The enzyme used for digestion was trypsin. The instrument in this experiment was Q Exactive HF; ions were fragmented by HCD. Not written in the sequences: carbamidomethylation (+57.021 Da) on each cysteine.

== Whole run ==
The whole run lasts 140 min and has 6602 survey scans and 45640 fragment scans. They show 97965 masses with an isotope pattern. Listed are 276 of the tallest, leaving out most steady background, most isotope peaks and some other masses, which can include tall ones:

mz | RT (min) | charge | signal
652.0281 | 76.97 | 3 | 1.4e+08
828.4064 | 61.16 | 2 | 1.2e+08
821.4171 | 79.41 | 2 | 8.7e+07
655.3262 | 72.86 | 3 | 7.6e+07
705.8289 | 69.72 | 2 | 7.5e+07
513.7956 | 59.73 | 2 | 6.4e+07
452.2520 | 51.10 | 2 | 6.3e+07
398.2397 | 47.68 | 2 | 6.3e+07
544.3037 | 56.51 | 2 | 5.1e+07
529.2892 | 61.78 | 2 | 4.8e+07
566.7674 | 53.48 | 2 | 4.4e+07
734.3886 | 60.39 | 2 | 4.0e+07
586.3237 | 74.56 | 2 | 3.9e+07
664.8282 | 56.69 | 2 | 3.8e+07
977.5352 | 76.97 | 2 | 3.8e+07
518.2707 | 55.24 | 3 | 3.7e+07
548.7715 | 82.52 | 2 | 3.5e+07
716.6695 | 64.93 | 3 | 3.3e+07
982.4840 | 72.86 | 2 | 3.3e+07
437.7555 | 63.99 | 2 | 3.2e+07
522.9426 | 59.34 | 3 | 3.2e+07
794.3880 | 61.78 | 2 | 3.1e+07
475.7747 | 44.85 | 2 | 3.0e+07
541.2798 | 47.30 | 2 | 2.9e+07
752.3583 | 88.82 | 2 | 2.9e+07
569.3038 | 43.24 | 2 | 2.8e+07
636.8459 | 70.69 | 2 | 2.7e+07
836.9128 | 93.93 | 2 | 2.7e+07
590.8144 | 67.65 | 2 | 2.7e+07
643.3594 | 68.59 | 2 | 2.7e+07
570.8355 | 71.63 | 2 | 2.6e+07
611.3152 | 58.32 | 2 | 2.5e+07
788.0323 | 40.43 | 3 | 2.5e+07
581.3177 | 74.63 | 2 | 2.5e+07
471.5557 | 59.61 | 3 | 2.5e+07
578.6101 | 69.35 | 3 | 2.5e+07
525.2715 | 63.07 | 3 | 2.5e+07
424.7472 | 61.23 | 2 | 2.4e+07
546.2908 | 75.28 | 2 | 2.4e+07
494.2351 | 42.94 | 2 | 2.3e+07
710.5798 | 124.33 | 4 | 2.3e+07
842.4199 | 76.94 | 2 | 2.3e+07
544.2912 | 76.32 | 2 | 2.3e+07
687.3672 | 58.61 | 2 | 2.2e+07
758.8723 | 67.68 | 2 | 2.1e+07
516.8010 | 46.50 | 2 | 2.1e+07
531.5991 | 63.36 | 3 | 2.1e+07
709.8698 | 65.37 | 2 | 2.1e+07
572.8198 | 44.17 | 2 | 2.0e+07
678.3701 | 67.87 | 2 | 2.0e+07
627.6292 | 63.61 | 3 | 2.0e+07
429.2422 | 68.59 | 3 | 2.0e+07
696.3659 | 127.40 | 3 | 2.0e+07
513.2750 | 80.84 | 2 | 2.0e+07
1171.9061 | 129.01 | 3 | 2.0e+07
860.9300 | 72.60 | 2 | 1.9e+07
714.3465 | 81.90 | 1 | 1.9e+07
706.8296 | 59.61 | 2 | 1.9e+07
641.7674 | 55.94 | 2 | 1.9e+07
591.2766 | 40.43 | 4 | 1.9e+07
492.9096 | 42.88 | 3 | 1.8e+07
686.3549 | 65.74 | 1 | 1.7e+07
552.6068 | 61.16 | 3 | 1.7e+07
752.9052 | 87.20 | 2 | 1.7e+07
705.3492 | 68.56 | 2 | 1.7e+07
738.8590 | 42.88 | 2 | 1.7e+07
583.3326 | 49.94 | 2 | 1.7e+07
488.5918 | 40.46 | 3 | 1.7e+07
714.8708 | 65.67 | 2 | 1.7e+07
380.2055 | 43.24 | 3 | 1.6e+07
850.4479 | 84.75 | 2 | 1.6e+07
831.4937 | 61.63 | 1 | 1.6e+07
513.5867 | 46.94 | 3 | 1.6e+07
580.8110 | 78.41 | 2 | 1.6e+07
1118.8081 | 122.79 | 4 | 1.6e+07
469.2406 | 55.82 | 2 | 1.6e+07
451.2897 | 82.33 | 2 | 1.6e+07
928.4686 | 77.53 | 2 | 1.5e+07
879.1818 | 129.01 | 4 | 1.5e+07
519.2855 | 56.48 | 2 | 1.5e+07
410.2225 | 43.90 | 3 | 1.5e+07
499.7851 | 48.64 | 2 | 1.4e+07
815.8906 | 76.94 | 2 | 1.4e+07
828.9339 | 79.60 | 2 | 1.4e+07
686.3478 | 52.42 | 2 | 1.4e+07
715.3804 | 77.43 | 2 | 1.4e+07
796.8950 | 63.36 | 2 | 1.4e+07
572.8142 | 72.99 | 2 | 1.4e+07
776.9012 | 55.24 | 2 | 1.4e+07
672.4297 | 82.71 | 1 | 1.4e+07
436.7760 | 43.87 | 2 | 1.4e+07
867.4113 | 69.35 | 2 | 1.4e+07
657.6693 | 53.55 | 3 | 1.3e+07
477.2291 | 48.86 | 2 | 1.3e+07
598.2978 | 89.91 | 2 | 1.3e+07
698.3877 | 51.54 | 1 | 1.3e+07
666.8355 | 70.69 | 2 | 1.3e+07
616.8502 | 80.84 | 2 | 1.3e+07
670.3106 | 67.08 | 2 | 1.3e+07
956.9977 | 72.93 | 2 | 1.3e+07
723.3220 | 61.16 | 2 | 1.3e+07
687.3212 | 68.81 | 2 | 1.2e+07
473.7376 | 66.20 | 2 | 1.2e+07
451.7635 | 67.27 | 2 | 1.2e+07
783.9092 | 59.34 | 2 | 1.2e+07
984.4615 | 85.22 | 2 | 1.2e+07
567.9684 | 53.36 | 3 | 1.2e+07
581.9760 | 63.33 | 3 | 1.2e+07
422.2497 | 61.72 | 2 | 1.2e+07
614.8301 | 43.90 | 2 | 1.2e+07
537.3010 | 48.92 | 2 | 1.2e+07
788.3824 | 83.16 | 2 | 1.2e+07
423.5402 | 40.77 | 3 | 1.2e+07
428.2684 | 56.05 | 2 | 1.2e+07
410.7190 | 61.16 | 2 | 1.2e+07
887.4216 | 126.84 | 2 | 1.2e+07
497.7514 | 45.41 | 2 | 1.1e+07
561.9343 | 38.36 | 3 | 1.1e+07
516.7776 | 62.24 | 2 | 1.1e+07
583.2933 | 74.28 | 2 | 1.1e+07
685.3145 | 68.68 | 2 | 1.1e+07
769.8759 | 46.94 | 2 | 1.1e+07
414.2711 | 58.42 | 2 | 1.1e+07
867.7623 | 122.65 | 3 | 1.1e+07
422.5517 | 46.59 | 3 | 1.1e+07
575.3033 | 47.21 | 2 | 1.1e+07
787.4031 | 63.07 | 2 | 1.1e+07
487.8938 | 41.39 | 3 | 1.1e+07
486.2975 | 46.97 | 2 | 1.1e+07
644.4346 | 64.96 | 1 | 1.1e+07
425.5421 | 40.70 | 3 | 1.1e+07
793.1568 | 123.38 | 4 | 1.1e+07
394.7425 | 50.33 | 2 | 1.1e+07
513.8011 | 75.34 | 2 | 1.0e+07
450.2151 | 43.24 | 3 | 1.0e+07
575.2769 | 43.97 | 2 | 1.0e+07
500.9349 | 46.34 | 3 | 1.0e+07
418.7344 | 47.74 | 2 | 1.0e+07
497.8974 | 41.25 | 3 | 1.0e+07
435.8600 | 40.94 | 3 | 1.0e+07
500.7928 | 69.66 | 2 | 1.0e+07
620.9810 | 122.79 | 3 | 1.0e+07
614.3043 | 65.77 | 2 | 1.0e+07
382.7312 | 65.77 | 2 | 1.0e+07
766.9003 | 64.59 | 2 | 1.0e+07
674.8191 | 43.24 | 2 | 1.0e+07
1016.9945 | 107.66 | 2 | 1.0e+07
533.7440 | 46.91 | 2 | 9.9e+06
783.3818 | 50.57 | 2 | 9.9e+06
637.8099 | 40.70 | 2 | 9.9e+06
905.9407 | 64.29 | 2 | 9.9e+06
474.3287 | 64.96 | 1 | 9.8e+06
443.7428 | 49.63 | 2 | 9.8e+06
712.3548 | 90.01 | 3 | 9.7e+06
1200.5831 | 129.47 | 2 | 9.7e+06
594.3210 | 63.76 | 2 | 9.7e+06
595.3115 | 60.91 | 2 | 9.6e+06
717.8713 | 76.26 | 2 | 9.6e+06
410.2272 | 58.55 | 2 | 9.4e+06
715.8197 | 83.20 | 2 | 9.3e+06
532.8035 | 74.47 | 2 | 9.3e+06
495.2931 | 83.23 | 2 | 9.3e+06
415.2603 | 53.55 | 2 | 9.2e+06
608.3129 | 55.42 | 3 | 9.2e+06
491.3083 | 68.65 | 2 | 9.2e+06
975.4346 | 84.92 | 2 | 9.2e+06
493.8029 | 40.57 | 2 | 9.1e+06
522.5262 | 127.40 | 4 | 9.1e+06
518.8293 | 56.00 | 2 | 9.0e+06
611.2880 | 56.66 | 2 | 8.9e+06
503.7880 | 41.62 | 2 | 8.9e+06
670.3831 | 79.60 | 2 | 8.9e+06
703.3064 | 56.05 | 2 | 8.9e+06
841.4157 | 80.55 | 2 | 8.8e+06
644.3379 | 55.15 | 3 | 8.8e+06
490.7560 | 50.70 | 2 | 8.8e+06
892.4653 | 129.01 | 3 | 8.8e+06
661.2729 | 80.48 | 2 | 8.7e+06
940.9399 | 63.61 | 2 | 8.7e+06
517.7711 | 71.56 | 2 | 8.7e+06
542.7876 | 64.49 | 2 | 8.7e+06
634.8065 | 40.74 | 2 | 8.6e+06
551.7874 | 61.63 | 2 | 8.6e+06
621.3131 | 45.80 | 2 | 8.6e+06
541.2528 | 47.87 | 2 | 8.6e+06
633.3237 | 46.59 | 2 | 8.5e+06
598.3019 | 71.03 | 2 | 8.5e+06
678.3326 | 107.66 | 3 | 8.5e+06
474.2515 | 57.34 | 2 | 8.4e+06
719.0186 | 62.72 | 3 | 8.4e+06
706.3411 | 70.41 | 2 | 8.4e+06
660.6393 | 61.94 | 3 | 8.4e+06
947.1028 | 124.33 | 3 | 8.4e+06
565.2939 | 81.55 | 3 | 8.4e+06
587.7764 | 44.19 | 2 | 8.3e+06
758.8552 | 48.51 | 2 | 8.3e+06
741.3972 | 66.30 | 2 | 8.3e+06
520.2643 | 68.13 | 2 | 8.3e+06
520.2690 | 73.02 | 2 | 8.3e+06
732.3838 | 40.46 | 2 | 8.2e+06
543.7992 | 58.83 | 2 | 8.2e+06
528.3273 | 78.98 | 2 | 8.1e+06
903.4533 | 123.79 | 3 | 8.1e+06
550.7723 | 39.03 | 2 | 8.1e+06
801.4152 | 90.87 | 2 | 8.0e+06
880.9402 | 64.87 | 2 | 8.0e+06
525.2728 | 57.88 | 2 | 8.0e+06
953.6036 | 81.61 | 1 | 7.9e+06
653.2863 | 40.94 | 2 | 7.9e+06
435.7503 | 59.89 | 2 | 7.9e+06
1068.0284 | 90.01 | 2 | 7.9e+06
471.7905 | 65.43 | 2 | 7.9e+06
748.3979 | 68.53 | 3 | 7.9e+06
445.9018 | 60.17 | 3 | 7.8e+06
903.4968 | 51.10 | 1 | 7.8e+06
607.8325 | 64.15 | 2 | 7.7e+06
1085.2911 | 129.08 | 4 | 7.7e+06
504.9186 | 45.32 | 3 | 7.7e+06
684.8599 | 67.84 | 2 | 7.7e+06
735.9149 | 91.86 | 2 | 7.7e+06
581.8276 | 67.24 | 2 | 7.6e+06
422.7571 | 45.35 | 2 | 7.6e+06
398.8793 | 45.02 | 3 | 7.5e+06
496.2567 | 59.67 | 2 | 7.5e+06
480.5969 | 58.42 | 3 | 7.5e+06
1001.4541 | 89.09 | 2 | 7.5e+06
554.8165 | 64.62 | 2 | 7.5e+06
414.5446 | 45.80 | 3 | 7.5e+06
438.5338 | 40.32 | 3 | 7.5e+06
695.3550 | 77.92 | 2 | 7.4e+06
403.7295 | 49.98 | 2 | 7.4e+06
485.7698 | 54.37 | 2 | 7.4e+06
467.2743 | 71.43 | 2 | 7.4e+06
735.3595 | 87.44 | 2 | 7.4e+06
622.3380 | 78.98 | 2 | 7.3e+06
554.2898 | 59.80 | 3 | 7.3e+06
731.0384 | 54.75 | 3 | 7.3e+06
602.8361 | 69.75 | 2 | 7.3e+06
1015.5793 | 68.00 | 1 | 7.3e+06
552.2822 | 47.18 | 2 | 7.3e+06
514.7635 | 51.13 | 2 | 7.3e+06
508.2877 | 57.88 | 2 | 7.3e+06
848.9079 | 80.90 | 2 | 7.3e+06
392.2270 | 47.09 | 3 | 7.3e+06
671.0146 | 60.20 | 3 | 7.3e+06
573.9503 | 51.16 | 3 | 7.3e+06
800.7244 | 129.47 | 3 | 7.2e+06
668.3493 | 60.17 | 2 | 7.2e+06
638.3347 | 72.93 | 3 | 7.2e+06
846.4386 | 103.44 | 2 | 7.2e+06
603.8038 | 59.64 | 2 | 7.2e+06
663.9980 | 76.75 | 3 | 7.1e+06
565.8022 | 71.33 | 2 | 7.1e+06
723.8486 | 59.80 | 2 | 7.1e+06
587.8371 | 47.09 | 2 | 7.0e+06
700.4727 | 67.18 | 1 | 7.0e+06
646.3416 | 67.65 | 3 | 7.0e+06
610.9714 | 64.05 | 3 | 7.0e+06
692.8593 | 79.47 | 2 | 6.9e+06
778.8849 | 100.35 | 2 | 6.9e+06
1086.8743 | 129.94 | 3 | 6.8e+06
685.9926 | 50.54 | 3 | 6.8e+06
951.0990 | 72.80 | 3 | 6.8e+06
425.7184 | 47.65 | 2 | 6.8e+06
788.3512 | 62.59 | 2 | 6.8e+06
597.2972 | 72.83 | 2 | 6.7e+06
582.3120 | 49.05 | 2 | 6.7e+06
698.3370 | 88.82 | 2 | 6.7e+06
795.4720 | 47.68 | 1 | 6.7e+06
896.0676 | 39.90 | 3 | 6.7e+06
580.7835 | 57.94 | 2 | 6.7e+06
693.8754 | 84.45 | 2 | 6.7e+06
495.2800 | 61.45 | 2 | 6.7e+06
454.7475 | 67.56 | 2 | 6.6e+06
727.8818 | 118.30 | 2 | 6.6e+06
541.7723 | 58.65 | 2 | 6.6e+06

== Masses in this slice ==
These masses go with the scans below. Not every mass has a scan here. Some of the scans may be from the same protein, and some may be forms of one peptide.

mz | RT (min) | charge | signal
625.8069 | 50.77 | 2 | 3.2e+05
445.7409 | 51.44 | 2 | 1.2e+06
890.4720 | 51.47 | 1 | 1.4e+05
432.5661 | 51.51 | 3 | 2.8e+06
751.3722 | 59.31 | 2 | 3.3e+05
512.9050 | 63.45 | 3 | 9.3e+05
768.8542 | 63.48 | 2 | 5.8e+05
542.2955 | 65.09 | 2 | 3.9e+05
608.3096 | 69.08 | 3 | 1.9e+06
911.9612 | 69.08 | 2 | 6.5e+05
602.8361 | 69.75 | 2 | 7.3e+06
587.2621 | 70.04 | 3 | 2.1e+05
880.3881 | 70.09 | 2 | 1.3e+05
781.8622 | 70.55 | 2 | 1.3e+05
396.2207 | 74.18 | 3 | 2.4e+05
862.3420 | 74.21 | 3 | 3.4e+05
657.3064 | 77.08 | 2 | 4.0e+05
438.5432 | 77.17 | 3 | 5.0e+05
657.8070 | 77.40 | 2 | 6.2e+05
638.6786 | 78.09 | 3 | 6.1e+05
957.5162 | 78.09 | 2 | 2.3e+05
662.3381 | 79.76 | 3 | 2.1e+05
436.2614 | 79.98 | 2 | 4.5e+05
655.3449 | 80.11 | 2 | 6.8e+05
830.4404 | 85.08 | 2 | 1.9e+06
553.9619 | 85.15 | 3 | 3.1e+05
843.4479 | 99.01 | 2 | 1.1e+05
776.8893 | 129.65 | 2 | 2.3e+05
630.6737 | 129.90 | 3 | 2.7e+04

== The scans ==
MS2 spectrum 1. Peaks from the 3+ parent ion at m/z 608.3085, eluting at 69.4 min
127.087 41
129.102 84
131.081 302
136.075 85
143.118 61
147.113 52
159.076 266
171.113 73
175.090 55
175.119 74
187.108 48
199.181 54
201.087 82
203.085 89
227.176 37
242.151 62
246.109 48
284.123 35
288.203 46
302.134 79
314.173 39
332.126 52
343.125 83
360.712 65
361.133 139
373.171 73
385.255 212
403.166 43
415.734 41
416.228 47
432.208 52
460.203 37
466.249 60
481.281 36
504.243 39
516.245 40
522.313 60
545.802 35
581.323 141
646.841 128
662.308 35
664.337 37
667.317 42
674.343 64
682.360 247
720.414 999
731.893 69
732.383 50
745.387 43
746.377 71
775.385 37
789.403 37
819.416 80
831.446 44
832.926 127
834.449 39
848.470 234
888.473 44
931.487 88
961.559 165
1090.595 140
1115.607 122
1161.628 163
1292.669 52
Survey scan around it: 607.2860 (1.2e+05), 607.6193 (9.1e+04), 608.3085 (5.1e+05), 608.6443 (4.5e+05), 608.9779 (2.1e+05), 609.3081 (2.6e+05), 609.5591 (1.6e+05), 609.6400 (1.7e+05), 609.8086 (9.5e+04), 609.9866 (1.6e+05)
Annotated peaks:
175.119 → y1+ +R
288.203 → y2+ +I
385.255 → y3+ +P
522.313 → y4+ +H
720.414 → y6+ +PT
360.712 → y6++
848.470 → y7+ +Q
961.559 → y8+ +L
481.281 → y8++
831.446 → y7-NH3+
415.734 → y7-H2O++
416.228 → y7-NH3++
674.343 → y12-H2O++
Best candidate: AASDIAM(+15.99)ADLQPTHPIR
ID confidence: probable

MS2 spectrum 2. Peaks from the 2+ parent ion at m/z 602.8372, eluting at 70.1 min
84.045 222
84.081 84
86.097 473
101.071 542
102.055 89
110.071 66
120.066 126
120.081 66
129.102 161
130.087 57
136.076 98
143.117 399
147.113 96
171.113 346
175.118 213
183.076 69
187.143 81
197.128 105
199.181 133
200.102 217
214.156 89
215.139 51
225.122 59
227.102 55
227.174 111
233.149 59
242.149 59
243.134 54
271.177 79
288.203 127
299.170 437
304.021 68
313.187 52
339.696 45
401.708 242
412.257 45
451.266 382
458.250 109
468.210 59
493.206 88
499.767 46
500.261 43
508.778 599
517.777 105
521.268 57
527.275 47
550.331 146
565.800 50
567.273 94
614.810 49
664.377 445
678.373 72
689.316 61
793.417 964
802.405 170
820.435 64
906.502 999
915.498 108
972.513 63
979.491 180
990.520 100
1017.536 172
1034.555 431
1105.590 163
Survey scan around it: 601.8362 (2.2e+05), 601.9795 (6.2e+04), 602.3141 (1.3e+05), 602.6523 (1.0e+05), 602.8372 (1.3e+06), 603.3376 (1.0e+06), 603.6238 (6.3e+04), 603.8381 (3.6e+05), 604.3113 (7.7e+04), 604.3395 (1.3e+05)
Annotated peaks:
175.118 → y1+ +R
288.203 → y2+ +L
451.266 → y3+ +Y
550.331 → y4+ +V
664.377 → y5+ +N
793.417 → y6+ +E
906.502 → y7+ +L
1034.555 → y8+ +Q
517.777 → y8++
1105.590 → y9+ +A
171.113 → b2+ +VA
299.170 → b3+ +Q
412.257 → b4+ +L
1017.536 → y8-NH3+
508.778 → y8-H2O++
143.117 → a2+
271.177 → a3+
200.102 → int. AQ
214.156 → int. QL-CO
215.139 → int. LE-CO
225.122 → int. LE-H2O
242.149 → int. QL
243.134 → int. LE
313.187 → int. AQL
84.045 → Imm-E-H2O
86.097 → Imm-L/I
101.071 → Imm-Q
102.055 → Imm-E
136.076 → Imm-Y
Best candidate: VAQLENVYLR
ID confidence: uncertain
Could also be: VAQLENVYIR (uncertain)

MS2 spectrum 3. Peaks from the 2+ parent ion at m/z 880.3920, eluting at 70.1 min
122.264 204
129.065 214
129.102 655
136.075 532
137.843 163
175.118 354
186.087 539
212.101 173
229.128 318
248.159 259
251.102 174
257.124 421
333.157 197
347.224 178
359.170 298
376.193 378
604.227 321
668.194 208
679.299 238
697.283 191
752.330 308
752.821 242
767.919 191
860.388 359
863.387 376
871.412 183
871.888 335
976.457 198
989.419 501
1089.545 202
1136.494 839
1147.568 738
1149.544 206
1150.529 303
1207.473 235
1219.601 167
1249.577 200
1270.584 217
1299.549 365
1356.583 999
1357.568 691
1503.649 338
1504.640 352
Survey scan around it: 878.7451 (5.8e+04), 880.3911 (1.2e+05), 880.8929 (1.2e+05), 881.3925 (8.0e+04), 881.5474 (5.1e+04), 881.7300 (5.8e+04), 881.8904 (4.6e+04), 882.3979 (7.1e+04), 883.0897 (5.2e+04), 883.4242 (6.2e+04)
Annotated peaks:
347.224 → y3+ +ISK
860.388 → y7+
989.419 → y8+ +E
1136.494 → y9+ +F
1299.549 → y10+ +Y
1356.583 → y11+ +G
1503.649 → y12+ +F
752.330 → y12++
129.065 → b2+ +GA
186.087 → b3+ +G
257.124 → b4+ +A
129.102 → y1-H2O+
229.128 → a4+
136.075 → Imm-Y
1504.640 → y12+ 13C
Best candidate: GAGAFGYFECTHDISK
ID confidence: secure

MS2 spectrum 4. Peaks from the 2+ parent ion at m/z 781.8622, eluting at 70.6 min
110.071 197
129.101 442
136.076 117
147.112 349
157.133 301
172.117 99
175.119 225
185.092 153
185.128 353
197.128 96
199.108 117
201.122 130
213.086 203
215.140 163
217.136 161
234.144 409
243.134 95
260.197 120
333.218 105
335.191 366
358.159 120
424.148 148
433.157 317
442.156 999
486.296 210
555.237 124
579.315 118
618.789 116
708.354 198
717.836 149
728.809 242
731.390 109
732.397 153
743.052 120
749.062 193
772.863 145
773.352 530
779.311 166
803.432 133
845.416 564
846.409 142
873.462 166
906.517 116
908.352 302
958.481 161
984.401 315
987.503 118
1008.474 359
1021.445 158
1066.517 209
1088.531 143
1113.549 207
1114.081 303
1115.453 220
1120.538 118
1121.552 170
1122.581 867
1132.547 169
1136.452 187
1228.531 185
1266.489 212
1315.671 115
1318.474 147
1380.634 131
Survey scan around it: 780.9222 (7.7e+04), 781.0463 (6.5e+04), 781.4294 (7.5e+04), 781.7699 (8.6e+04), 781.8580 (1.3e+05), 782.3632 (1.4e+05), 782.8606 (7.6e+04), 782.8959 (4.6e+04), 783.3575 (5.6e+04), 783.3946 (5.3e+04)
Annotated peaks:
147.112 → y1+ +K
234.144 → y2+ +S
335.191 → y3+ +T
579.315 → y5+ +MI
708.354 → y6+ +E
845.416 → y7+ +H
1008.474 → y8+ +Y
1121.552 → y9+ +L
618.789 → y10++ +D
213.086 → b2+ +(+26.02)-EG
442.156 → b4+ +ND
555.237 → b5+ +L
984.401 → b8+ +YHE
1115.453 → b9+ +M
1228.531 → b10+ +I
129.101 → y1-H2O+
424.148 → b4-H2O+
185.092 → a2+
772.863 → precursor-H2O++
773.352 → precursor-NH3++
197.128 → int. IT-H2O
215.140 → int. IT
110.071 → Imm-H
136.076 → Imm-Y
Best candidate: (+26.02)-EGNDLYHEMITSK
ID confidence: probable

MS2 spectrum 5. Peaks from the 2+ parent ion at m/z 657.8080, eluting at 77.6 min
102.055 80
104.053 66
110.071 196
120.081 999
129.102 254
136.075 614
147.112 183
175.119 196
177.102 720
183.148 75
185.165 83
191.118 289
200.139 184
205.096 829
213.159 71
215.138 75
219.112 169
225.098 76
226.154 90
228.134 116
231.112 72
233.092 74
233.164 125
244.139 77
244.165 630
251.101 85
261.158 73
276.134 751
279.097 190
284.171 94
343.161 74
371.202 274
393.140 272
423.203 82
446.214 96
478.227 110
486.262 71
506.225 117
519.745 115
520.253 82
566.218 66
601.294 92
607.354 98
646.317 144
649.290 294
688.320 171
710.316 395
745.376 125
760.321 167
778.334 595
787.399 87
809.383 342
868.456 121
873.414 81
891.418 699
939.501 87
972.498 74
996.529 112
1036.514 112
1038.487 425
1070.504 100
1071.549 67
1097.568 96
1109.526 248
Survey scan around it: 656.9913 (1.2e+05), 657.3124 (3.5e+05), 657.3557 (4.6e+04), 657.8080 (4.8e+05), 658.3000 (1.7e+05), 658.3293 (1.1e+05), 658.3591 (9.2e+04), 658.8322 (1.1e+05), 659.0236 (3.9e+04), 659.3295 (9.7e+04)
Annotated peaks:
147.112 → y1+ +K
284.171 → y2+ +H
371.202 → y3+ +S
649.290 → y5+ +YD
778.334 → y6+ +E
891.418 → y7+ +L
446.214 → y7++
1038.487 → y8+ +F
519.745 → y8++
1109.526 → y9+ +A
205.096 → b2+ +GF
276.134 → b3+ +A
423.203 → b4+ +F
129.102 → y1-H2O+
760.321 → y6-H2O+
873.414 → y7-H2O+
177.102 → a2+
191.118 → int. FA-CO
219.112 → int. FA
225.098 → int. SH
233.164 → int. FL-CO
251.101 → int. YD-CO
261.158 → int. FL
279.097 → int. YD
102.055 → Imm-E
110.071 → Imm-H
120.081 → Imm-F
136.075 → Imm-Y
Best candidate: GFAFLEYDSHK as its M+1 isotope
ID confidence: probable

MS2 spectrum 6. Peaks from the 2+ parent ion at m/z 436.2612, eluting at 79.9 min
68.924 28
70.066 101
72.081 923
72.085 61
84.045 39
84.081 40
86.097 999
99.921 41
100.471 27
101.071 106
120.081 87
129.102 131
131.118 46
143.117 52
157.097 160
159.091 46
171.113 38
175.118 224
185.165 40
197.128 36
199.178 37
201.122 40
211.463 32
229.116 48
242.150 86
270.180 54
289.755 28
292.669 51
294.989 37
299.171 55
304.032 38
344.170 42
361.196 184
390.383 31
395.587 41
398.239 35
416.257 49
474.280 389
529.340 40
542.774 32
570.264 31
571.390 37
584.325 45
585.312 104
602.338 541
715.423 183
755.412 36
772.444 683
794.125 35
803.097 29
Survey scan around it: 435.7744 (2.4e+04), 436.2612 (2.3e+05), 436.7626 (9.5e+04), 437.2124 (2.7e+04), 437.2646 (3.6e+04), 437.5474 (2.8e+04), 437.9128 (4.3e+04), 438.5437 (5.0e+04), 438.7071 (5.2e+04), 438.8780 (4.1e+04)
Annotated peaks:
175.118 → y1+ +R
361.196 → y2+ +W
474.280 → y3+ +I
602.338 → y4+ +Q
715.423 → y5+ +L
772.444 → y6+ +G
157.097 → b2+ +VG
270.180 → b3+ +L
398.239 → b4+ +Q
344.170 → y2-NH3+
584.325 → y4-H2O+
585.312 → y4-NH3+
755.412 → y6-NH3+
129.102 → a2+
143.117 → int. GL-CO
171.113 → int. GL
242.150 → int. LQ
299.171 → int. GLQ
72.081 → Imm-V
84.045 → Imm-Q-NH3
86.097 → Imm-L/I
101.071 → Imm-Q
159.091 → Imm-W
Best candidate: VGLQIWR
ID confidence: uncertain
Could also be: VGIQIWR (uncertain)

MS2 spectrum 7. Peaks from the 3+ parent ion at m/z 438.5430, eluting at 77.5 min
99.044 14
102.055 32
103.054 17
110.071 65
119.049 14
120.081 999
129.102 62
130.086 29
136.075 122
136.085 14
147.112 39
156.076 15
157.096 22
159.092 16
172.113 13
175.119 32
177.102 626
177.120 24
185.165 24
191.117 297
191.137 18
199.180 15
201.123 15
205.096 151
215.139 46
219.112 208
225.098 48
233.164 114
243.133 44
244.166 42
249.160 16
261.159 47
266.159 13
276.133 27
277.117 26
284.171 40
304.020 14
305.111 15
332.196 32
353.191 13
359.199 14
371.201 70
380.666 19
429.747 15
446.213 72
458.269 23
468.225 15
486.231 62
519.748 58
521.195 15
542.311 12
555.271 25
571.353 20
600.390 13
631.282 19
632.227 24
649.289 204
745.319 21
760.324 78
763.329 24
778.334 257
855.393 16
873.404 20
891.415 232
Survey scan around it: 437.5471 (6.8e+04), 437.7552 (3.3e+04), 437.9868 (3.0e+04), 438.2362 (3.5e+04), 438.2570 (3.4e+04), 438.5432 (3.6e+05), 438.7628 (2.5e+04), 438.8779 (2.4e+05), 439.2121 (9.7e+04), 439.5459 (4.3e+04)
Annotated peaks:
147.112 → y1+ +K
284.171 → y2+ +H
371.201 → y3+ +S
486.231 → y4+ +D
649.289 → y5+ +Y
778.334 → y6+ +E
891.415 → y7+ +L
446.213 → y7++
519.748 → y8++ +F
555.271 → y9++ +A
205.096 → b2+ +GF
276.133 → b3+ +A
129.102 → y1-H2O+
130.086 → y1-NH3+
266.159 → y2-H2O+
353.191 → y3-H2O+
468.225 → y4-H2O+
631.282 → y5-H2O+
760.324 → y6-H2O+
380.666 → y6-H2O++
873.404 → y7-H2O+
177.102 → a2+
191.117 → int. FA-CO
215.139 → int. LE-CO
219.112 → int. FA
225.098 → int. SH
233.164 → int. FL-CO
243.133 → int. LE
261.159 → int. FL
332.196 → int. AFL
102.055 → Imm-E
110.071 → Imm-H
120.081 → Imm-F
136.075 → Imm-Y
Best candidate: GFAFLEYDSHK
ID confidence: secure

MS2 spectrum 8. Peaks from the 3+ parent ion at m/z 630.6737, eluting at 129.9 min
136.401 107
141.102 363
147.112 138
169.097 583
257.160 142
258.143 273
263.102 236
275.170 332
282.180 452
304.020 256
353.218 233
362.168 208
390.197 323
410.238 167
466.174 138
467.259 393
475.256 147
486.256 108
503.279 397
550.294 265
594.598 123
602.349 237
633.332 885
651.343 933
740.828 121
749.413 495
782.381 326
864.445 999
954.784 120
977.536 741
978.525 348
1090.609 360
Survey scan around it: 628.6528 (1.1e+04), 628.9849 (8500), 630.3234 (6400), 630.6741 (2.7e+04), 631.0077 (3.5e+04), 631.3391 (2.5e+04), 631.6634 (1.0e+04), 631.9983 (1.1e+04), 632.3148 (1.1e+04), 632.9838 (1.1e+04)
Annotated peaks:
147.112 → y1+ +K
275.170 → y2+ +Q
390.197 → y3+ +D
503.279 → y4+ +L
602.349 → y5+ +V
749.413 → y6+ +F
864.445 → y7+ +D
977.536 → y8+ +I
1090.609 → y9+ +I
169.097 → b2+ +(+26.02)-AA
282.180 → b3+ +L
353.218 → b4+ +A
410.238 → b5+ +G
467.259 → b6+ +G
257.160 → y2-H2O+
258.143 → y2-NH3+
486.256 → y4-NH3+
550.294 → b7-H2O+
651.343 → b8-H2O+
782.381 → b9-H2O+
141.102 → a2+
263.102 → int. DF
362.168 → int. DFV
475.256 → int. IDFV
Best candidate: (+26.02)-AALAGGTTMIIDFVLDQK
ID confidence: probable

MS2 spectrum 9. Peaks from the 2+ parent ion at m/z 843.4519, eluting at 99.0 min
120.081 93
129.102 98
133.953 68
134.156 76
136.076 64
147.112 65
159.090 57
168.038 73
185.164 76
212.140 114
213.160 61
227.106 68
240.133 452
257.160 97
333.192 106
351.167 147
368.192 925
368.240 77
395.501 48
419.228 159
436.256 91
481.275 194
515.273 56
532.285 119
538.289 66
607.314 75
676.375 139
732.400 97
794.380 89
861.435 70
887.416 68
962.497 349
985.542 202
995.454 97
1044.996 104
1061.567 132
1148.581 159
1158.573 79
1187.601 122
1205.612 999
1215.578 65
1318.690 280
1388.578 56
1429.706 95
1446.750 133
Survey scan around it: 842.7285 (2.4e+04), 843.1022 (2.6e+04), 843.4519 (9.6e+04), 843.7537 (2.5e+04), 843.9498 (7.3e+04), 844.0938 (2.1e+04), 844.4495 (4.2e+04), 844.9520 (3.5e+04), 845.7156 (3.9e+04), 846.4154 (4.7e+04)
Annotated peaks:
147.112 → y1+ +K
333.192 → y2+ +W
532.285 → y4+ +QA
732.400 → y6+ +SI
861.435 → y7+ +E
962.497 → y8+ +T
1061.567 → y9+ +V
1148.581 → y10+ +S
1205.612 → y11+ +G
1318.690 → y12+ +I
1446.750 → y13+ +Q
240.133 → b2+ +(+26.02)-VN
368.192 → b3+ +Q
481.275 → b4+ +I
538.289 → b5+ +G
129.102 → y1-H2O+
1187.601 → y11-H2O+
351.167 → b3-NH3+
607.314 → b6-H2O+
212.140 → a2+
159.090 → Imm-W
Best candidate: (+26.02)-VNQIGSVTESIQAWK
ID confidence: favoured

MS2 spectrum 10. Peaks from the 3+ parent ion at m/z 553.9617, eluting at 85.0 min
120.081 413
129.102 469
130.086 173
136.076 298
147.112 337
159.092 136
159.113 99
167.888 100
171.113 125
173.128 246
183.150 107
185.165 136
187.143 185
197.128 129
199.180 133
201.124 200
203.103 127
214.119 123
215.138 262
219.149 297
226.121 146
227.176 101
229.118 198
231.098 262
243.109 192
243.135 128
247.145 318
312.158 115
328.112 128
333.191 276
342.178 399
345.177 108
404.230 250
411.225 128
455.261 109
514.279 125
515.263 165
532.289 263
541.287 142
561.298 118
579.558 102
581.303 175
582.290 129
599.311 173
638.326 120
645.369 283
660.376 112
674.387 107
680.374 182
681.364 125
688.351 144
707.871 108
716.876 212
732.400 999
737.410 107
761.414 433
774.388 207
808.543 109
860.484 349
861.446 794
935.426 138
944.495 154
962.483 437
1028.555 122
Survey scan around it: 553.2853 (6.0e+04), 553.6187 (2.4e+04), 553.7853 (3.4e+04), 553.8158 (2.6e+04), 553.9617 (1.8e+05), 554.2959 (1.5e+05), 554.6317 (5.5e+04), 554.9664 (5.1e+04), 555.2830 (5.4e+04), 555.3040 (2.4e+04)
Annotated peaks:
147.112 → y1+ +K
333.191 → y2+ +W
404.230 → y3+ +A
532.289 → y4+ +Q
645.369 → y5+ +I
732.400 → y6+ +S
861.446 → y7+ +E
962.483 → y8+ +T
214.119 → b2+ +VN
342.178 → b3+ +Q
455.261 → b4+ +I
599.311 → b6+ +GS
129.102 → y1-H2O+
130.086 → y1-NH3+
514.279 → y4-H2O+
515.263 → y4-NH3+
944.495 → y8-H2O+
581.303 → b6-H2O+
582.290 → b6-NH3+
680.374 → b7-H2O+
681.364 → b7-NH3+
171.113 → int. IG
173.128 → int. VT-CO
201.124 → int. VT
203.103 → int. TE-CO
231.098 → int. TE
243.109 → int. NQ
345.177 → int. GSVT
159.092 → Imm-W
Best candidate: VNQIGSVTESIQAWK
ID confidence: secure

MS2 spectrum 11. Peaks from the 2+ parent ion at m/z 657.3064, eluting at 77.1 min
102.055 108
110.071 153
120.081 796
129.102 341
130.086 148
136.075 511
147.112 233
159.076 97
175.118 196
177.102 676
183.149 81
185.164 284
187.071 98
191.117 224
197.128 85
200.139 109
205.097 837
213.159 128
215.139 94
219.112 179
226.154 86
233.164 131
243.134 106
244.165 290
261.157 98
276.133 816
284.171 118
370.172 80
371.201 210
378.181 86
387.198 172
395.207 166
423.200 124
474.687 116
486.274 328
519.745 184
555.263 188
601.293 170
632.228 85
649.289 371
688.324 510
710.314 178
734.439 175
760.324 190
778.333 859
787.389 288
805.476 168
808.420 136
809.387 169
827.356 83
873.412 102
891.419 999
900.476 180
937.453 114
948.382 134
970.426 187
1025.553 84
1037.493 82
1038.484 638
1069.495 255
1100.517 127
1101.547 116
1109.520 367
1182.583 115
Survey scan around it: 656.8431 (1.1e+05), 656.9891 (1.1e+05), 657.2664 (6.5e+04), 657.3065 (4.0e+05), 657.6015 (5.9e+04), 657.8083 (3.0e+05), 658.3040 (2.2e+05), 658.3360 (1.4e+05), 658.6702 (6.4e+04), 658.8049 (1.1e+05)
The same neutral mass as scan 7, in a different charge state and at about the same time. Shared peaks include scan 7's y1+, y2+, y3+, y5+, y6+, y7+, y8++ and y9++.
Annotated peaks:
147.112 → y1+ +K
284.171 → y2+ +H
371.201 → y3+ +S
649.289 → y5+ +YD
778.333 → y6+ +E
891.419 → y7+ +L
1038.484 → y8+ +F
519.745 → y8++
1109.520 → y9+ +A
555.263 → y9++
205.097 → b2+ +GF
276.133 → b3+ +A
423.200 → b4+ +F
129.102 → y1-H2O+
130.086 → y1-NH3+
760.324 → y6-H2O+
873.412 → y7-H2O+
177.102 → a2+
395.207 → a4+
191.117 → int. FA-CO
215.139 → int. LE-CO
219.112 → int. FA
233.164 → int. FL-CO
243.134 → int. LE
261.157 → int. FL
102.055 → Imm-E
110.071 → Imm-H
120.081 → Imm-F
136.075 → Imm-Y
Best candidate: GFAFLEYDSHK
ID confidence: probable

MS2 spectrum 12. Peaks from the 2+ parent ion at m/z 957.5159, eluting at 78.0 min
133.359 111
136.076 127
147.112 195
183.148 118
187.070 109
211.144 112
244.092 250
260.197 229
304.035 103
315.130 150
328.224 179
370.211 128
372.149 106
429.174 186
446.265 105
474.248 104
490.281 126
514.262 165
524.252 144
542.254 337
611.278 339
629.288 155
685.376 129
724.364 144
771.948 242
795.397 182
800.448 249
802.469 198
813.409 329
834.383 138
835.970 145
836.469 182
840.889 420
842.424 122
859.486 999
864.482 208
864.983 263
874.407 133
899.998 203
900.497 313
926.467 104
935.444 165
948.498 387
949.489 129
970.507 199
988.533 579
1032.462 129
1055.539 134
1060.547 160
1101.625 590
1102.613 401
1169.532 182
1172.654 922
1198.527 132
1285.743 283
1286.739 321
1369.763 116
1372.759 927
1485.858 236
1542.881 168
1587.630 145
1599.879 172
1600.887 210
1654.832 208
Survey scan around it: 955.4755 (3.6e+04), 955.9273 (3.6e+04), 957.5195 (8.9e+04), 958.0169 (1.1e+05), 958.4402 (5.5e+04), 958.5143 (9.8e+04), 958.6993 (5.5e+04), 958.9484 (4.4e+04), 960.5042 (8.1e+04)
Annotated peaks:
147.112 → y1+ +K
260.197 → y2+ +I
490.281 → y4+ +TE
802.469 → y7+ +PSK
859.486 → y8+ +G
988.533 → y9+ +E
1101.625 → y10+ +I
1172.654 → y11+ +A
1285.743 → y12+ +L
1372.759 → y13+ +S
1485.858 → y14+ +L
1542.881 → y15+ +G
771.948 → y15++
1599.879 → y16+ +G
800.448 → y16++
835.970 → y17++ +A
864.482 → y18++ +G
899.998 → y19++ +A
187.070 → b2+ +DA
244.092 → b3+ +G
315.130 → b4+ +A
372.149 → b5+ +G
429.174 → b6+ +G
542.254 → b7+ +L
629.288 → b8+ +S
813.409 → b10+ +LA
1055.539 → b12+ +IE
1654.832 → b18+
970.507 → y9-H2O+
524.252 → b7-H2O+
611.278 → b8-H2O+
724.364 → b9-H2O+
795.397 → b10-H2O+
514.262 → a7+
948.498 → precursor-H2O++
370.211 → int. GPSK
836.469 → y17++ 13C
864.983 → y18++ 13C
900.497 → y19++ 13C
1286.739 → y12+ 13C
1600.887 → y16+ 13C
Best candidate: DAGAGGLSLAIEGPSKTEIK
ID confidence: secure

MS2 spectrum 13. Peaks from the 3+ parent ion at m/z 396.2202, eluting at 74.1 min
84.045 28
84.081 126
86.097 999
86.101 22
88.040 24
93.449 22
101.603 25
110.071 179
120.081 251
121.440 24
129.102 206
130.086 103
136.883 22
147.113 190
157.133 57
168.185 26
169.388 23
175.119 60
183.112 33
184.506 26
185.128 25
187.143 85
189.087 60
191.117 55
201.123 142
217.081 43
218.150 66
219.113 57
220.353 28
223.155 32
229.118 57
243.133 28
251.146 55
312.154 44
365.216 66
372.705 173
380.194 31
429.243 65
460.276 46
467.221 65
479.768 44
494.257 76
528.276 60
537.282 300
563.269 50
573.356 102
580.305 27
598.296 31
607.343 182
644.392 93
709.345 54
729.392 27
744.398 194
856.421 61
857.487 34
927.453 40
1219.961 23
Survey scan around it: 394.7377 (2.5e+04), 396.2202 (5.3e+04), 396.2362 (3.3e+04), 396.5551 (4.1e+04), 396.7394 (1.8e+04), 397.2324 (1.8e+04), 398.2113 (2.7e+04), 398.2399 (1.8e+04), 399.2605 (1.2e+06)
Annotated peaks: no assignments
Best candidate: unidentified

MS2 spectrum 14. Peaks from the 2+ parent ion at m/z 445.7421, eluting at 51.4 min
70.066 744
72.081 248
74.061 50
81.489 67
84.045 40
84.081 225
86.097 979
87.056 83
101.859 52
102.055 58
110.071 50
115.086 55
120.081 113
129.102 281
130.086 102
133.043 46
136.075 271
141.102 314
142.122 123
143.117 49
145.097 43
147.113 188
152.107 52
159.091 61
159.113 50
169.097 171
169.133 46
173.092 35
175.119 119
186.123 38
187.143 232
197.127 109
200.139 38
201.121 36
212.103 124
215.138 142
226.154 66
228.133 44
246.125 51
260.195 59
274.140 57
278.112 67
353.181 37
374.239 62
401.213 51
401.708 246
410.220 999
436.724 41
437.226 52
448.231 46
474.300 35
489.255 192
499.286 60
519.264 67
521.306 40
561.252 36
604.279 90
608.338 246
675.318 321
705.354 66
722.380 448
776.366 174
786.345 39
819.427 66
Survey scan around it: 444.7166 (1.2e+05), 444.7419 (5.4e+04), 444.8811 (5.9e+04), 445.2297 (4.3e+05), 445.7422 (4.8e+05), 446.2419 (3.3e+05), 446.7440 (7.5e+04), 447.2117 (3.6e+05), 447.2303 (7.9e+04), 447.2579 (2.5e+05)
Annotated peaks:
147.113 → y1+ +K
260.195 → y2+ +L
374.239 → y3+ +N
521.306 → y4+ +F
608.338 → y5+ +S
722.380 → y6+ +N
819.427 → y7+ +P
410.220 → y7++
169.097 → b2+ +AP
129.102 → y1-H2O+
130.086 → y1-NH3+
705.354 → y6-NH3+
353.181 → y6-NH3++
401.213 → y7-H2O++
401.708 → y7-NH3++
141.102 → a2+
437.226 → precursor-NH3++
200.139 → int. NL-CO
212.103 → int. PN
228.133 → int. NL
70.066 → Imm-P
84.081 → Imm-K-NH3
86.097 → Imm-L/I
87.056 → Imm-N
120.081 → Imm-F
Best candidate: APNSFNLK
ID confidence: secure

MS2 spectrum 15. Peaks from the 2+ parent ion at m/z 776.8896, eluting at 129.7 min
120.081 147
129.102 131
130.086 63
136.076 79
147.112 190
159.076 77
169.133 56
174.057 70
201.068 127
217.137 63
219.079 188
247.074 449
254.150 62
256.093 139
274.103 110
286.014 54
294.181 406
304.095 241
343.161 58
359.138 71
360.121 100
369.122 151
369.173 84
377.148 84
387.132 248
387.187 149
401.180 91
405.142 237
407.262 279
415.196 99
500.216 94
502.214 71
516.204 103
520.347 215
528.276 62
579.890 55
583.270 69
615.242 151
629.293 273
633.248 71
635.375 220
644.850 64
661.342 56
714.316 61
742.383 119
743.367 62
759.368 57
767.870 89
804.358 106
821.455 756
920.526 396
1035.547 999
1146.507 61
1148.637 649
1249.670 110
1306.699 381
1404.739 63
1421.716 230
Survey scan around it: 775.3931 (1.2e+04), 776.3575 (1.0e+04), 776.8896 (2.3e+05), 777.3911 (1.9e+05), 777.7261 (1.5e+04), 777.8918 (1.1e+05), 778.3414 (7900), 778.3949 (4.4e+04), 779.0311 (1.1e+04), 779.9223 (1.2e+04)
Annotated peaks:
147.112 → y1+ +K
294.181 → y2+ +F
407.262 → y3+ +I
520.347 → y4+ +I
635.375 → y5+ +D
821.455 → y6+ +W
920.526 → y7+ +V
1035.547 → y8+ +D
1148.637 → y9+ +L
1249.670 → y10+ +T
1306.699 → y11+ +G
1421.716 → y12+ +D
247.074 → b2+ +MD
304.095 → b3+ +G
405.142 → b4+ +T
633.248 → b6+ +LD
1146.507 → b10+
129.102 → y1-H2O+
130.086 → y1-NH3+
644.850 → y11-H2O++
387.132 → b4-H2O+
500.216 → b5-H2O+
615.242 → b6-H2O+
714.316 → b7-H2O+
219.079 → a2+
377.148 → a4+
767.870 → precursor-H2O++
159.076 → int. GT
256.093 → int. DGT-H2O
274.103 → int. DGT
387.187 → int. DGTL
401.180 → int. DVW
415.196 → int. WDI
516.204 → int. DVWD
528.276 → int. WDII
120.081 → Imm-F
Best candidate: MDGTLDVWDIIFK
ID confidence: secure

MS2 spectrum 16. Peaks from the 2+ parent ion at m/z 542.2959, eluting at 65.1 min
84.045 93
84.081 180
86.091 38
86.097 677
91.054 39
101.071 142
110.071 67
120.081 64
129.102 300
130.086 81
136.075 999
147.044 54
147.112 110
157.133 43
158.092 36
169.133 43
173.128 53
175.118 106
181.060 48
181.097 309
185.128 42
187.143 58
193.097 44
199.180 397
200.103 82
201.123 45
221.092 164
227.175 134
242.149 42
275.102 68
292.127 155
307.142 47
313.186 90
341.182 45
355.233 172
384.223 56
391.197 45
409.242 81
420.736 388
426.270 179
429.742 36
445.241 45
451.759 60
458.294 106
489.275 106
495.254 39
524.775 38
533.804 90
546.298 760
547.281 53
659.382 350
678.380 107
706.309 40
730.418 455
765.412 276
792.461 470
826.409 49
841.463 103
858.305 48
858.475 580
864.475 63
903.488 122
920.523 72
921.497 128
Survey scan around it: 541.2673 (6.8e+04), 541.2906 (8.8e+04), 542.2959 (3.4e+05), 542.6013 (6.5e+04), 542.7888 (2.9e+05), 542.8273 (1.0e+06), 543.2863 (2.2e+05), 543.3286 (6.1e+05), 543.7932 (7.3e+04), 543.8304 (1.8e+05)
Annotated peaks:
147.112 → y1+ +K
409.242 → y3+ +YV
792.461 → y7+
920.523 → y8+ +Q
292.127 → b2+ +YQ
129.102 → y1-H2O+
130.086 → y1-NH3+
903.488 → y8-NH3+
275.102 → b2-NH3+
384.223 → int. GVNL
391.197 → int. NLY
84.045 → Imm-Q-NH3
84.081 → Imm-K-NH3
86.097 → Imm-L/I
101.071 → Imm-Q
136.075 → Imm-Y
Best candidate: YQGVNLYVK
ID confidence: uncertain
Probably co-isolated: YGVSGYPTLK/2 at m/z 542.79, with b2+ 221.092, y4+ 458.294, y6+ 678.380, y7+ 765.412, y8+ 864.475, y9+ 921.497

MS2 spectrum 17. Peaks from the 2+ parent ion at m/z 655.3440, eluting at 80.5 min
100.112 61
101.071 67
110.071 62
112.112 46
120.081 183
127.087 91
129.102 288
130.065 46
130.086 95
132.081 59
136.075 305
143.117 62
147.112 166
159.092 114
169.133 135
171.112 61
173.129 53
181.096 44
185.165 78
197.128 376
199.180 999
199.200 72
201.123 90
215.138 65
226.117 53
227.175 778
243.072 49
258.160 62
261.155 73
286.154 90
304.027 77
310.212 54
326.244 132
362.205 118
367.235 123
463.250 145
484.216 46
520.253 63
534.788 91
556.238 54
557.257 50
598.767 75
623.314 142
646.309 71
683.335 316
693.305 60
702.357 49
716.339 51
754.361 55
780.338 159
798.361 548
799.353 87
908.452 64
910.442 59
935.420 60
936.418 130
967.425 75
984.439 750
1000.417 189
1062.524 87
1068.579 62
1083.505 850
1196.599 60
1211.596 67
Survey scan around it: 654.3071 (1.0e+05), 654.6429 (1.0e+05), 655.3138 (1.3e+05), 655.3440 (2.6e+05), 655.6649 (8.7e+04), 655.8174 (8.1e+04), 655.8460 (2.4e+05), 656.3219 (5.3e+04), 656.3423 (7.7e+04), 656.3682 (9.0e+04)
Annotated peaks:
147.112 → y1+ +K
261.155 → y2+ +N
362.205 → y3+ +T
463.250 → y4+ +T
683.335 → y6+ +GY
798.361 → y7+ +D
984.439 → y8+ +W
1083.505 → y9+ +V
1196.599 → y10+ +I
227.175 → b2+ +LI
326.244 → b3+ +V
129.102 → y1-H2O+
130.086 → y1-NH3+
967.425 → y8-NH3+
484.216 → y8-NH3++
199.180 → a2+
258.160 → int. VW-CO
286.154 → int. VW
136.075 → Imm-Y
159.092 → Imm-W
Best candidate: LIVWDGYTTNK
ID confidence: secure

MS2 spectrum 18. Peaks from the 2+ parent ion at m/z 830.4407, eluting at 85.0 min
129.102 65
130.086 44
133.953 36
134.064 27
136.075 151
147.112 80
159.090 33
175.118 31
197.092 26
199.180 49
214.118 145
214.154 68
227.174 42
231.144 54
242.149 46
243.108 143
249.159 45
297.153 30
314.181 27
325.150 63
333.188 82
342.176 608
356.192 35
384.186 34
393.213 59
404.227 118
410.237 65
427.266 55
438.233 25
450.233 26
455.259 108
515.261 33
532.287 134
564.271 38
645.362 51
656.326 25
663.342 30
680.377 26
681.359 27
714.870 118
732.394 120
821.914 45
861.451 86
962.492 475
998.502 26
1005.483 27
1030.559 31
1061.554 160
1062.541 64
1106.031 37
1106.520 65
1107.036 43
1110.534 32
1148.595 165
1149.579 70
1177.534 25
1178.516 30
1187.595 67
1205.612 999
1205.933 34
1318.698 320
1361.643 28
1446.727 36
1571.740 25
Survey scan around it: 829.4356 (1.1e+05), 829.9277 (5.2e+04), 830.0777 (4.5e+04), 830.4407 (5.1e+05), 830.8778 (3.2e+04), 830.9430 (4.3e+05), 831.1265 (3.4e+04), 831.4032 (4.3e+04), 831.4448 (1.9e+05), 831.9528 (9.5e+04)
The same neutral mass as scan 10, at another charge and at about the same time. Recurring here: scan 10's y1+, y2+, y3+, y4+, y5+, y6+, y7+ and y8+.
Annotated peaks:
147.112 → y1+ +K
333.188 → y2+ +W
404.227 → y3+ +A
532.287 → y4+ +Q
645.362 → y5+ +I
732.394 → y6+ +S
861.451 → y7+ +E
962.492 → y8+ +T
1061.554 → y9+ +V
1148.595 → y10+ +S
1205.612 → y11+ +G
1318.698 → y12+ +I
214.118 → b2+ +VN
342.176 → b3+ +Q
455.259 → b4+ +I
129.102 → y1-H2O+
130.086 → y1-NH3+
515.261 → y4-NH3+
1187.595 → y11-H2O+
714.870 → y13-H2O++
197.092 → b2-NH3+
325.150 → b3-NH3+
438.233 → b4-NH3+
680.377 → b7-H2O+
681.359 → b7-NH3+
314.181 → a3+
427.266 → a4+
821.914 → precursor-NH3++
214.154 → int. QI-CO
242.149 → int. QI
243.108 → int. NQ
356.192 → int. NQI
159.090 → Imm-W
Best candidate: VNQIGSVTESIQAWK
ID confidence: secure

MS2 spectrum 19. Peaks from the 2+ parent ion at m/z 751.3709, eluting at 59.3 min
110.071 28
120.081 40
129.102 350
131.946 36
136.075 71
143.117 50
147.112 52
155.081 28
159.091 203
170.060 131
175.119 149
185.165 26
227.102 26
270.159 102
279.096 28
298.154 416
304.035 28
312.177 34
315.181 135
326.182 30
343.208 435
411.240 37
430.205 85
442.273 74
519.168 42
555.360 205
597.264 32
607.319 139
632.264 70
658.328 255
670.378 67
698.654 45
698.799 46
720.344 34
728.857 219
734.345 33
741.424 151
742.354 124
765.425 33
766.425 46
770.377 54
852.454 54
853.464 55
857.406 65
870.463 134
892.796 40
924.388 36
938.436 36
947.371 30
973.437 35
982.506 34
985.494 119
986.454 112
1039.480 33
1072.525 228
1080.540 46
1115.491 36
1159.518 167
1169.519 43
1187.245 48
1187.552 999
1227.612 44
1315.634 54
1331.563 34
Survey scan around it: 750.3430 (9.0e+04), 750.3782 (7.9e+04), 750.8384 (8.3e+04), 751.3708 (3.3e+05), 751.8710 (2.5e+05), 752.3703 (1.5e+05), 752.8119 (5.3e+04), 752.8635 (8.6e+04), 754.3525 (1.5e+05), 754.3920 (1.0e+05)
Annotated peaks:
175.119 → y1+ +R
343.208 → y3+ +PA
442.273 → y4+ +V
555.360 → y5+ +L
670.378 → y6+ +D
741.424 → y7+ +A
870.463 → y8+ +E
985.494 → y9+ +D
1072.525 → y10+ +S
1187.552 → y11+ +D
1315.634 → y12+ +K
658.328 → y12++
315.181 → b2+ +WK
430.205 → b3+ +D
632.264 → b5+ +SD
947.371 → b8+ +EAD
1159.518 → b10+ +LV
326.182 → y3-NH3+
852.454 → y8-H2O+
298.154 → b2-NH3+
742.354 → precursor-H2O++
159.091 → Imm-W
853.464 → y8-H2O+ 13C
Best candidate: WKDSDEADLVPAR
ID confidence: secure

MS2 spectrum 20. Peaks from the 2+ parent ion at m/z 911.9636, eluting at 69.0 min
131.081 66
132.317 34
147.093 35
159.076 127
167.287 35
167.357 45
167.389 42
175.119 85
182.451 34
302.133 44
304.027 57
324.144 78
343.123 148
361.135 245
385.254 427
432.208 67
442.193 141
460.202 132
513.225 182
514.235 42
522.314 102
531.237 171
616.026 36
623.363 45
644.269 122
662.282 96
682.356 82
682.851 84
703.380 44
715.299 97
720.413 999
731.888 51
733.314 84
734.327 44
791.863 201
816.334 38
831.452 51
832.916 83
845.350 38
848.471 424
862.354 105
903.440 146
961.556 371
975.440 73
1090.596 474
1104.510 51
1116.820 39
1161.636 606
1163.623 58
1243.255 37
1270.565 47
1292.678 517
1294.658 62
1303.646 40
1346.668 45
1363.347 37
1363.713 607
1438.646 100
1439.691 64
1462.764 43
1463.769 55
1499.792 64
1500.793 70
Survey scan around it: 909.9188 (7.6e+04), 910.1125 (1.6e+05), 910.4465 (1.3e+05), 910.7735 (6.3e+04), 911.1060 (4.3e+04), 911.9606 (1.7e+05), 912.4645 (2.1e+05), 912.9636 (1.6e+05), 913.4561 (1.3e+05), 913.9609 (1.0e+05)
The same neutral mass as scan 1, in a different charge state and at about the same time. Shared peaks include scan 1's y1+, y3+, y4+, y6+, y7+ and y8+.
Annotated peaks:
175.119 → y1+ +R
385.254 → y3+ +PI
522.314 → y4+ +H
623.363 → y5+ +T
720.413 → y6+ +P
848.471 → y7+ +Q
961.556 → y8+ +L
1294.658 → y11+ +M(+15.99)AD
862.354 → b9+
975.440 → b10+ +L
1438.646 → b14+
703.380 → y6-NH3+
831.452 → y7-NH3+
903.440 → precursor-NH3++
Best candidate: AASDIAM(+15.99)ADLQPTHPIR
ID confidence: secure

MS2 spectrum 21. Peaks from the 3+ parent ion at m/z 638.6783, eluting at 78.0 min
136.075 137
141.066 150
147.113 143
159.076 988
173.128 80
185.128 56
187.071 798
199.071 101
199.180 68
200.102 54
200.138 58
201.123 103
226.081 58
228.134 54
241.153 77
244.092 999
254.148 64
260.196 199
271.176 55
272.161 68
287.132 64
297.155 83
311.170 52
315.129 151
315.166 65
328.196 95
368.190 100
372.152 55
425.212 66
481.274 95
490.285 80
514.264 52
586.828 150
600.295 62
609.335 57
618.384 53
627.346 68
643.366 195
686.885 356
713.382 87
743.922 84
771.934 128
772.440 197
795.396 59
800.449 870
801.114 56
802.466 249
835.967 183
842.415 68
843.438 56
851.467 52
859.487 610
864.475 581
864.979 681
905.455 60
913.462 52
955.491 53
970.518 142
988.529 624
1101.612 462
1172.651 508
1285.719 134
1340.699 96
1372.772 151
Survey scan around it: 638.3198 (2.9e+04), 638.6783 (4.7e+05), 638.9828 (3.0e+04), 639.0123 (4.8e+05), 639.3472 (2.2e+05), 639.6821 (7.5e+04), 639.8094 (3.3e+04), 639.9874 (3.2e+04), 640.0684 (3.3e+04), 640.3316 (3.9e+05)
Same neutral mass as scan 12, in a different charge state and at about the same time. Recurring here: scan 12's y10+, y11+, y12+, y13+, y15++, y16++, y17++ and y18++.
Annotated peaks:
147.113 → y1+ +K
260.196 → y2+ +I
490.285 → y4+ +TE
618.384 → y5+ +K
802.466 → y7+ +PS
859.487 → y8+ +G
988.529 → y9+ +E
1101.612 → y10+ +I
1172.651 → y11+ +A
586.828 → y11++
1285.719 → y12+ +L
643.366 → y12++
1372.772 → y13+ +S
686.885 → y13++
771.934 → y15++ +GL
800.449 → y16++ +G
835.967 → y17++ +A
864.475 → y18++ +G
187.071 → b2+ +DA
244.092 → b3+ +G
315.129 → b4+ +A
372.152 → b5+ +G
970.518 → y9-H2O+
226.081 → b3-H2O+
795.396 → b10-H2O+
159.076 → a2+
287.132 → a4+
173.128 → int. LS-CO
185.128 → int. LA
200.102 → int. AGA
201.123 → int. LS
228.134 → int. GGL
254.148 → int. SLA-H2O
272.161 → int. SLA
315.166 → int. GGLS
772.440 → y15++ 13C
864.979 → y18++ 13C
Best candidate: DAGAGGLSLAIEGPSKTEIK
ID confidence: secure

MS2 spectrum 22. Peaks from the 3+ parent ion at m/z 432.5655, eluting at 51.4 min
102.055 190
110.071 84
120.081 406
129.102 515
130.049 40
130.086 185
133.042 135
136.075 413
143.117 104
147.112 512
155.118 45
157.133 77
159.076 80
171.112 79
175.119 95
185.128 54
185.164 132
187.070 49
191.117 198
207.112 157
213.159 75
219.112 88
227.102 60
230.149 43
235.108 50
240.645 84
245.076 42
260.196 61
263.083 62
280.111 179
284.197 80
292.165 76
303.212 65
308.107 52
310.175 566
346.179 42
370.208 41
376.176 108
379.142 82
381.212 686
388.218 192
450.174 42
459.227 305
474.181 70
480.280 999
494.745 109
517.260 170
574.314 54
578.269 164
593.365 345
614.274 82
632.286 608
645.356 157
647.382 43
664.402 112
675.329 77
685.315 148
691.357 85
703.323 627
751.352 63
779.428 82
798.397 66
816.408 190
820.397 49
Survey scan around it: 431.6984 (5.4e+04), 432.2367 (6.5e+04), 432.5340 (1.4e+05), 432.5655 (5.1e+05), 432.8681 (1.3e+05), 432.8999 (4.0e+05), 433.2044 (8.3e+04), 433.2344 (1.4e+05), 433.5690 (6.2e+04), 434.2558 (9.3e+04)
Annotated peaks: no assignments
Best candidate: none found

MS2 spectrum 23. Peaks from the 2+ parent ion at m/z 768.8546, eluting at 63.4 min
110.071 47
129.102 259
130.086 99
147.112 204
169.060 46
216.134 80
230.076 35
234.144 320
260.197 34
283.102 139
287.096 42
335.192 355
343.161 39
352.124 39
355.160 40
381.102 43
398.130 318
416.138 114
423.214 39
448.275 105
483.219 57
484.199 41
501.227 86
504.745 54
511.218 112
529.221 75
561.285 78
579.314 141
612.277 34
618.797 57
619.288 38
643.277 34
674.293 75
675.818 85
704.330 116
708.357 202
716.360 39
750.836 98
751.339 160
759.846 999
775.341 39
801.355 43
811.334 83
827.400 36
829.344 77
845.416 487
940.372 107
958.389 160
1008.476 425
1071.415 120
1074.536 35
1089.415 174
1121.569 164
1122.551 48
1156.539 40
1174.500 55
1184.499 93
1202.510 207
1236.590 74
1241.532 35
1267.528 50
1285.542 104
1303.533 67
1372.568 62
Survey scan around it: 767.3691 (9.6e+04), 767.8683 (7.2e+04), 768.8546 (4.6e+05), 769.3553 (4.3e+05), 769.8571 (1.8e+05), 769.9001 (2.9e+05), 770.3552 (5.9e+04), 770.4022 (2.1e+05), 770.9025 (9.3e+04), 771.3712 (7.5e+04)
Relative to scan 4, this peptide measures about 26.02 Da lighter. Recurring here: scan 4's y2+, y3+, y5+, y6+, y7+, y8+, y9+ and y10++. Moved by the same mass: scan 4's b4+ to 416.138, b5+ to 529.221, b8+ to 958.389, b10+ to 1202.510.
Annotated peaks:
147.112 → y1+ +K
234.144 → y2+ +S
335.192 → y3+ +T
448.275 → y4+ +I
579.314 → y5+ +M
708.357 → y6+ +E
845.416 → y7+ +H
423.214 → y7++
1008.476 → y8+ +Y
504.745 → y8++
1121.569 → y9+ +L
561.285 → y9++
1236.590 → y10+ +D
618.797 → y10++
675.818 → y11++ +N
704.330 → y12++ +G
416.138 → b4+
529.221 → b5+ +L
829.344 → b7+ +YH
958.389 → b8+ +E
1202.510 → b10+ +MI
129.102 → y1-H2O+
130.086 → y1-NH3+
216.134 → y2-H2O+
827.400 → y7-H2O+
169.060 → b2-H2O+
283.102 → b3-H2O+
398.130 → b4-H2O+
511.218 → b5-H2O+
811.334 → b7-H2O+
940.372 → b8-H2O+
1071.415 → b9-H2O+
1184.499 → b10-H2O+
1285.542 → b11-H2O+
643.277 → b11-H2O++
1372.568 → b12-H2O+
501.227 → a5+
801.355 → a7+
759.846 → precursor-H2O++
230.076 → int. ND
287.096 → int. GND
343.161 → int. NDL
110.071 → Imm-H
Best candidate: EGNDLYHEMITSK
ID confidence: secure

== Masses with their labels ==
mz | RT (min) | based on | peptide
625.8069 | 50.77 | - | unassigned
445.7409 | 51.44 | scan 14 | APNSFNLK
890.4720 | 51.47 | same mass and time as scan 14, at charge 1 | APNSFNLK
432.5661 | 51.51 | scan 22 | unassigned
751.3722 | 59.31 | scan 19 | WKDSDEADLVPAR
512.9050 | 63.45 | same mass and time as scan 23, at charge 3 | EGNDLYHEMITSK
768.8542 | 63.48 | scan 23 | EGNDLYHEMITSK
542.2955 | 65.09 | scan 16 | YQGVNLYVK (uncertain)
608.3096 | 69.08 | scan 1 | AASDIAM(+15.99)ADLQPTHPIR
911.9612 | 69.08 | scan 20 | AASDIAM(+15.99)ADLQPTHPIR
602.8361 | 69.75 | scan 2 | VAQLENVYLR (I or L uncertain)
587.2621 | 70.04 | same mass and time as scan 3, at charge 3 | GAGAFGYFECTHDISK
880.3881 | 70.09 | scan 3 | GAGAFGYFECTHDISK
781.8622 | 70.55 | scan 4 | (+26.02)-EGNDLYHEMITSK
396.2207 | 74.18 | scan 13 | unassigned
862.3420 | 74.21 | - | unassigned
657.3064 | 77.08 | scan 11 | GFAFLEYDSHK
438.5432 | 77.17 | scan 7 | GFAFLEYDSHK
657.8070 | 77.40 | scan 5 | GFAFLEYDSHK as its M+1 isotope
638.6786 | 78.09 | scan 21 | DAGAGGLSLAIEGPSKTEIK
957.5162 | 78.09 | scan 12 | DAGAGGLSLAIEGPSKTEIK
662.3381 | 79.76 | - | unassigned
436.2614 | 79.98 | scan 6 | VGLQIWR (I or L uncertain)
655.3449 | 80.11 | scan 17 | LIVWDGYTTNK
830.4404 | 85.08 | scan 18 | VNQIGSVTESIQAWK
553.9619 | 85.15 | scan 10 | VNQIGSVTESIQAWK
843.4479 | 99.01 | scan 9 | (+26.02)-VNQIGSVTESIQAWK (uncertain)
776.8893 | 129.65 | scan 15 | MDGTLDVWDIIFK
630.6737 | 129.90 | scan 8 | (+26.02)-AALAGGTTMIIDFVLDQK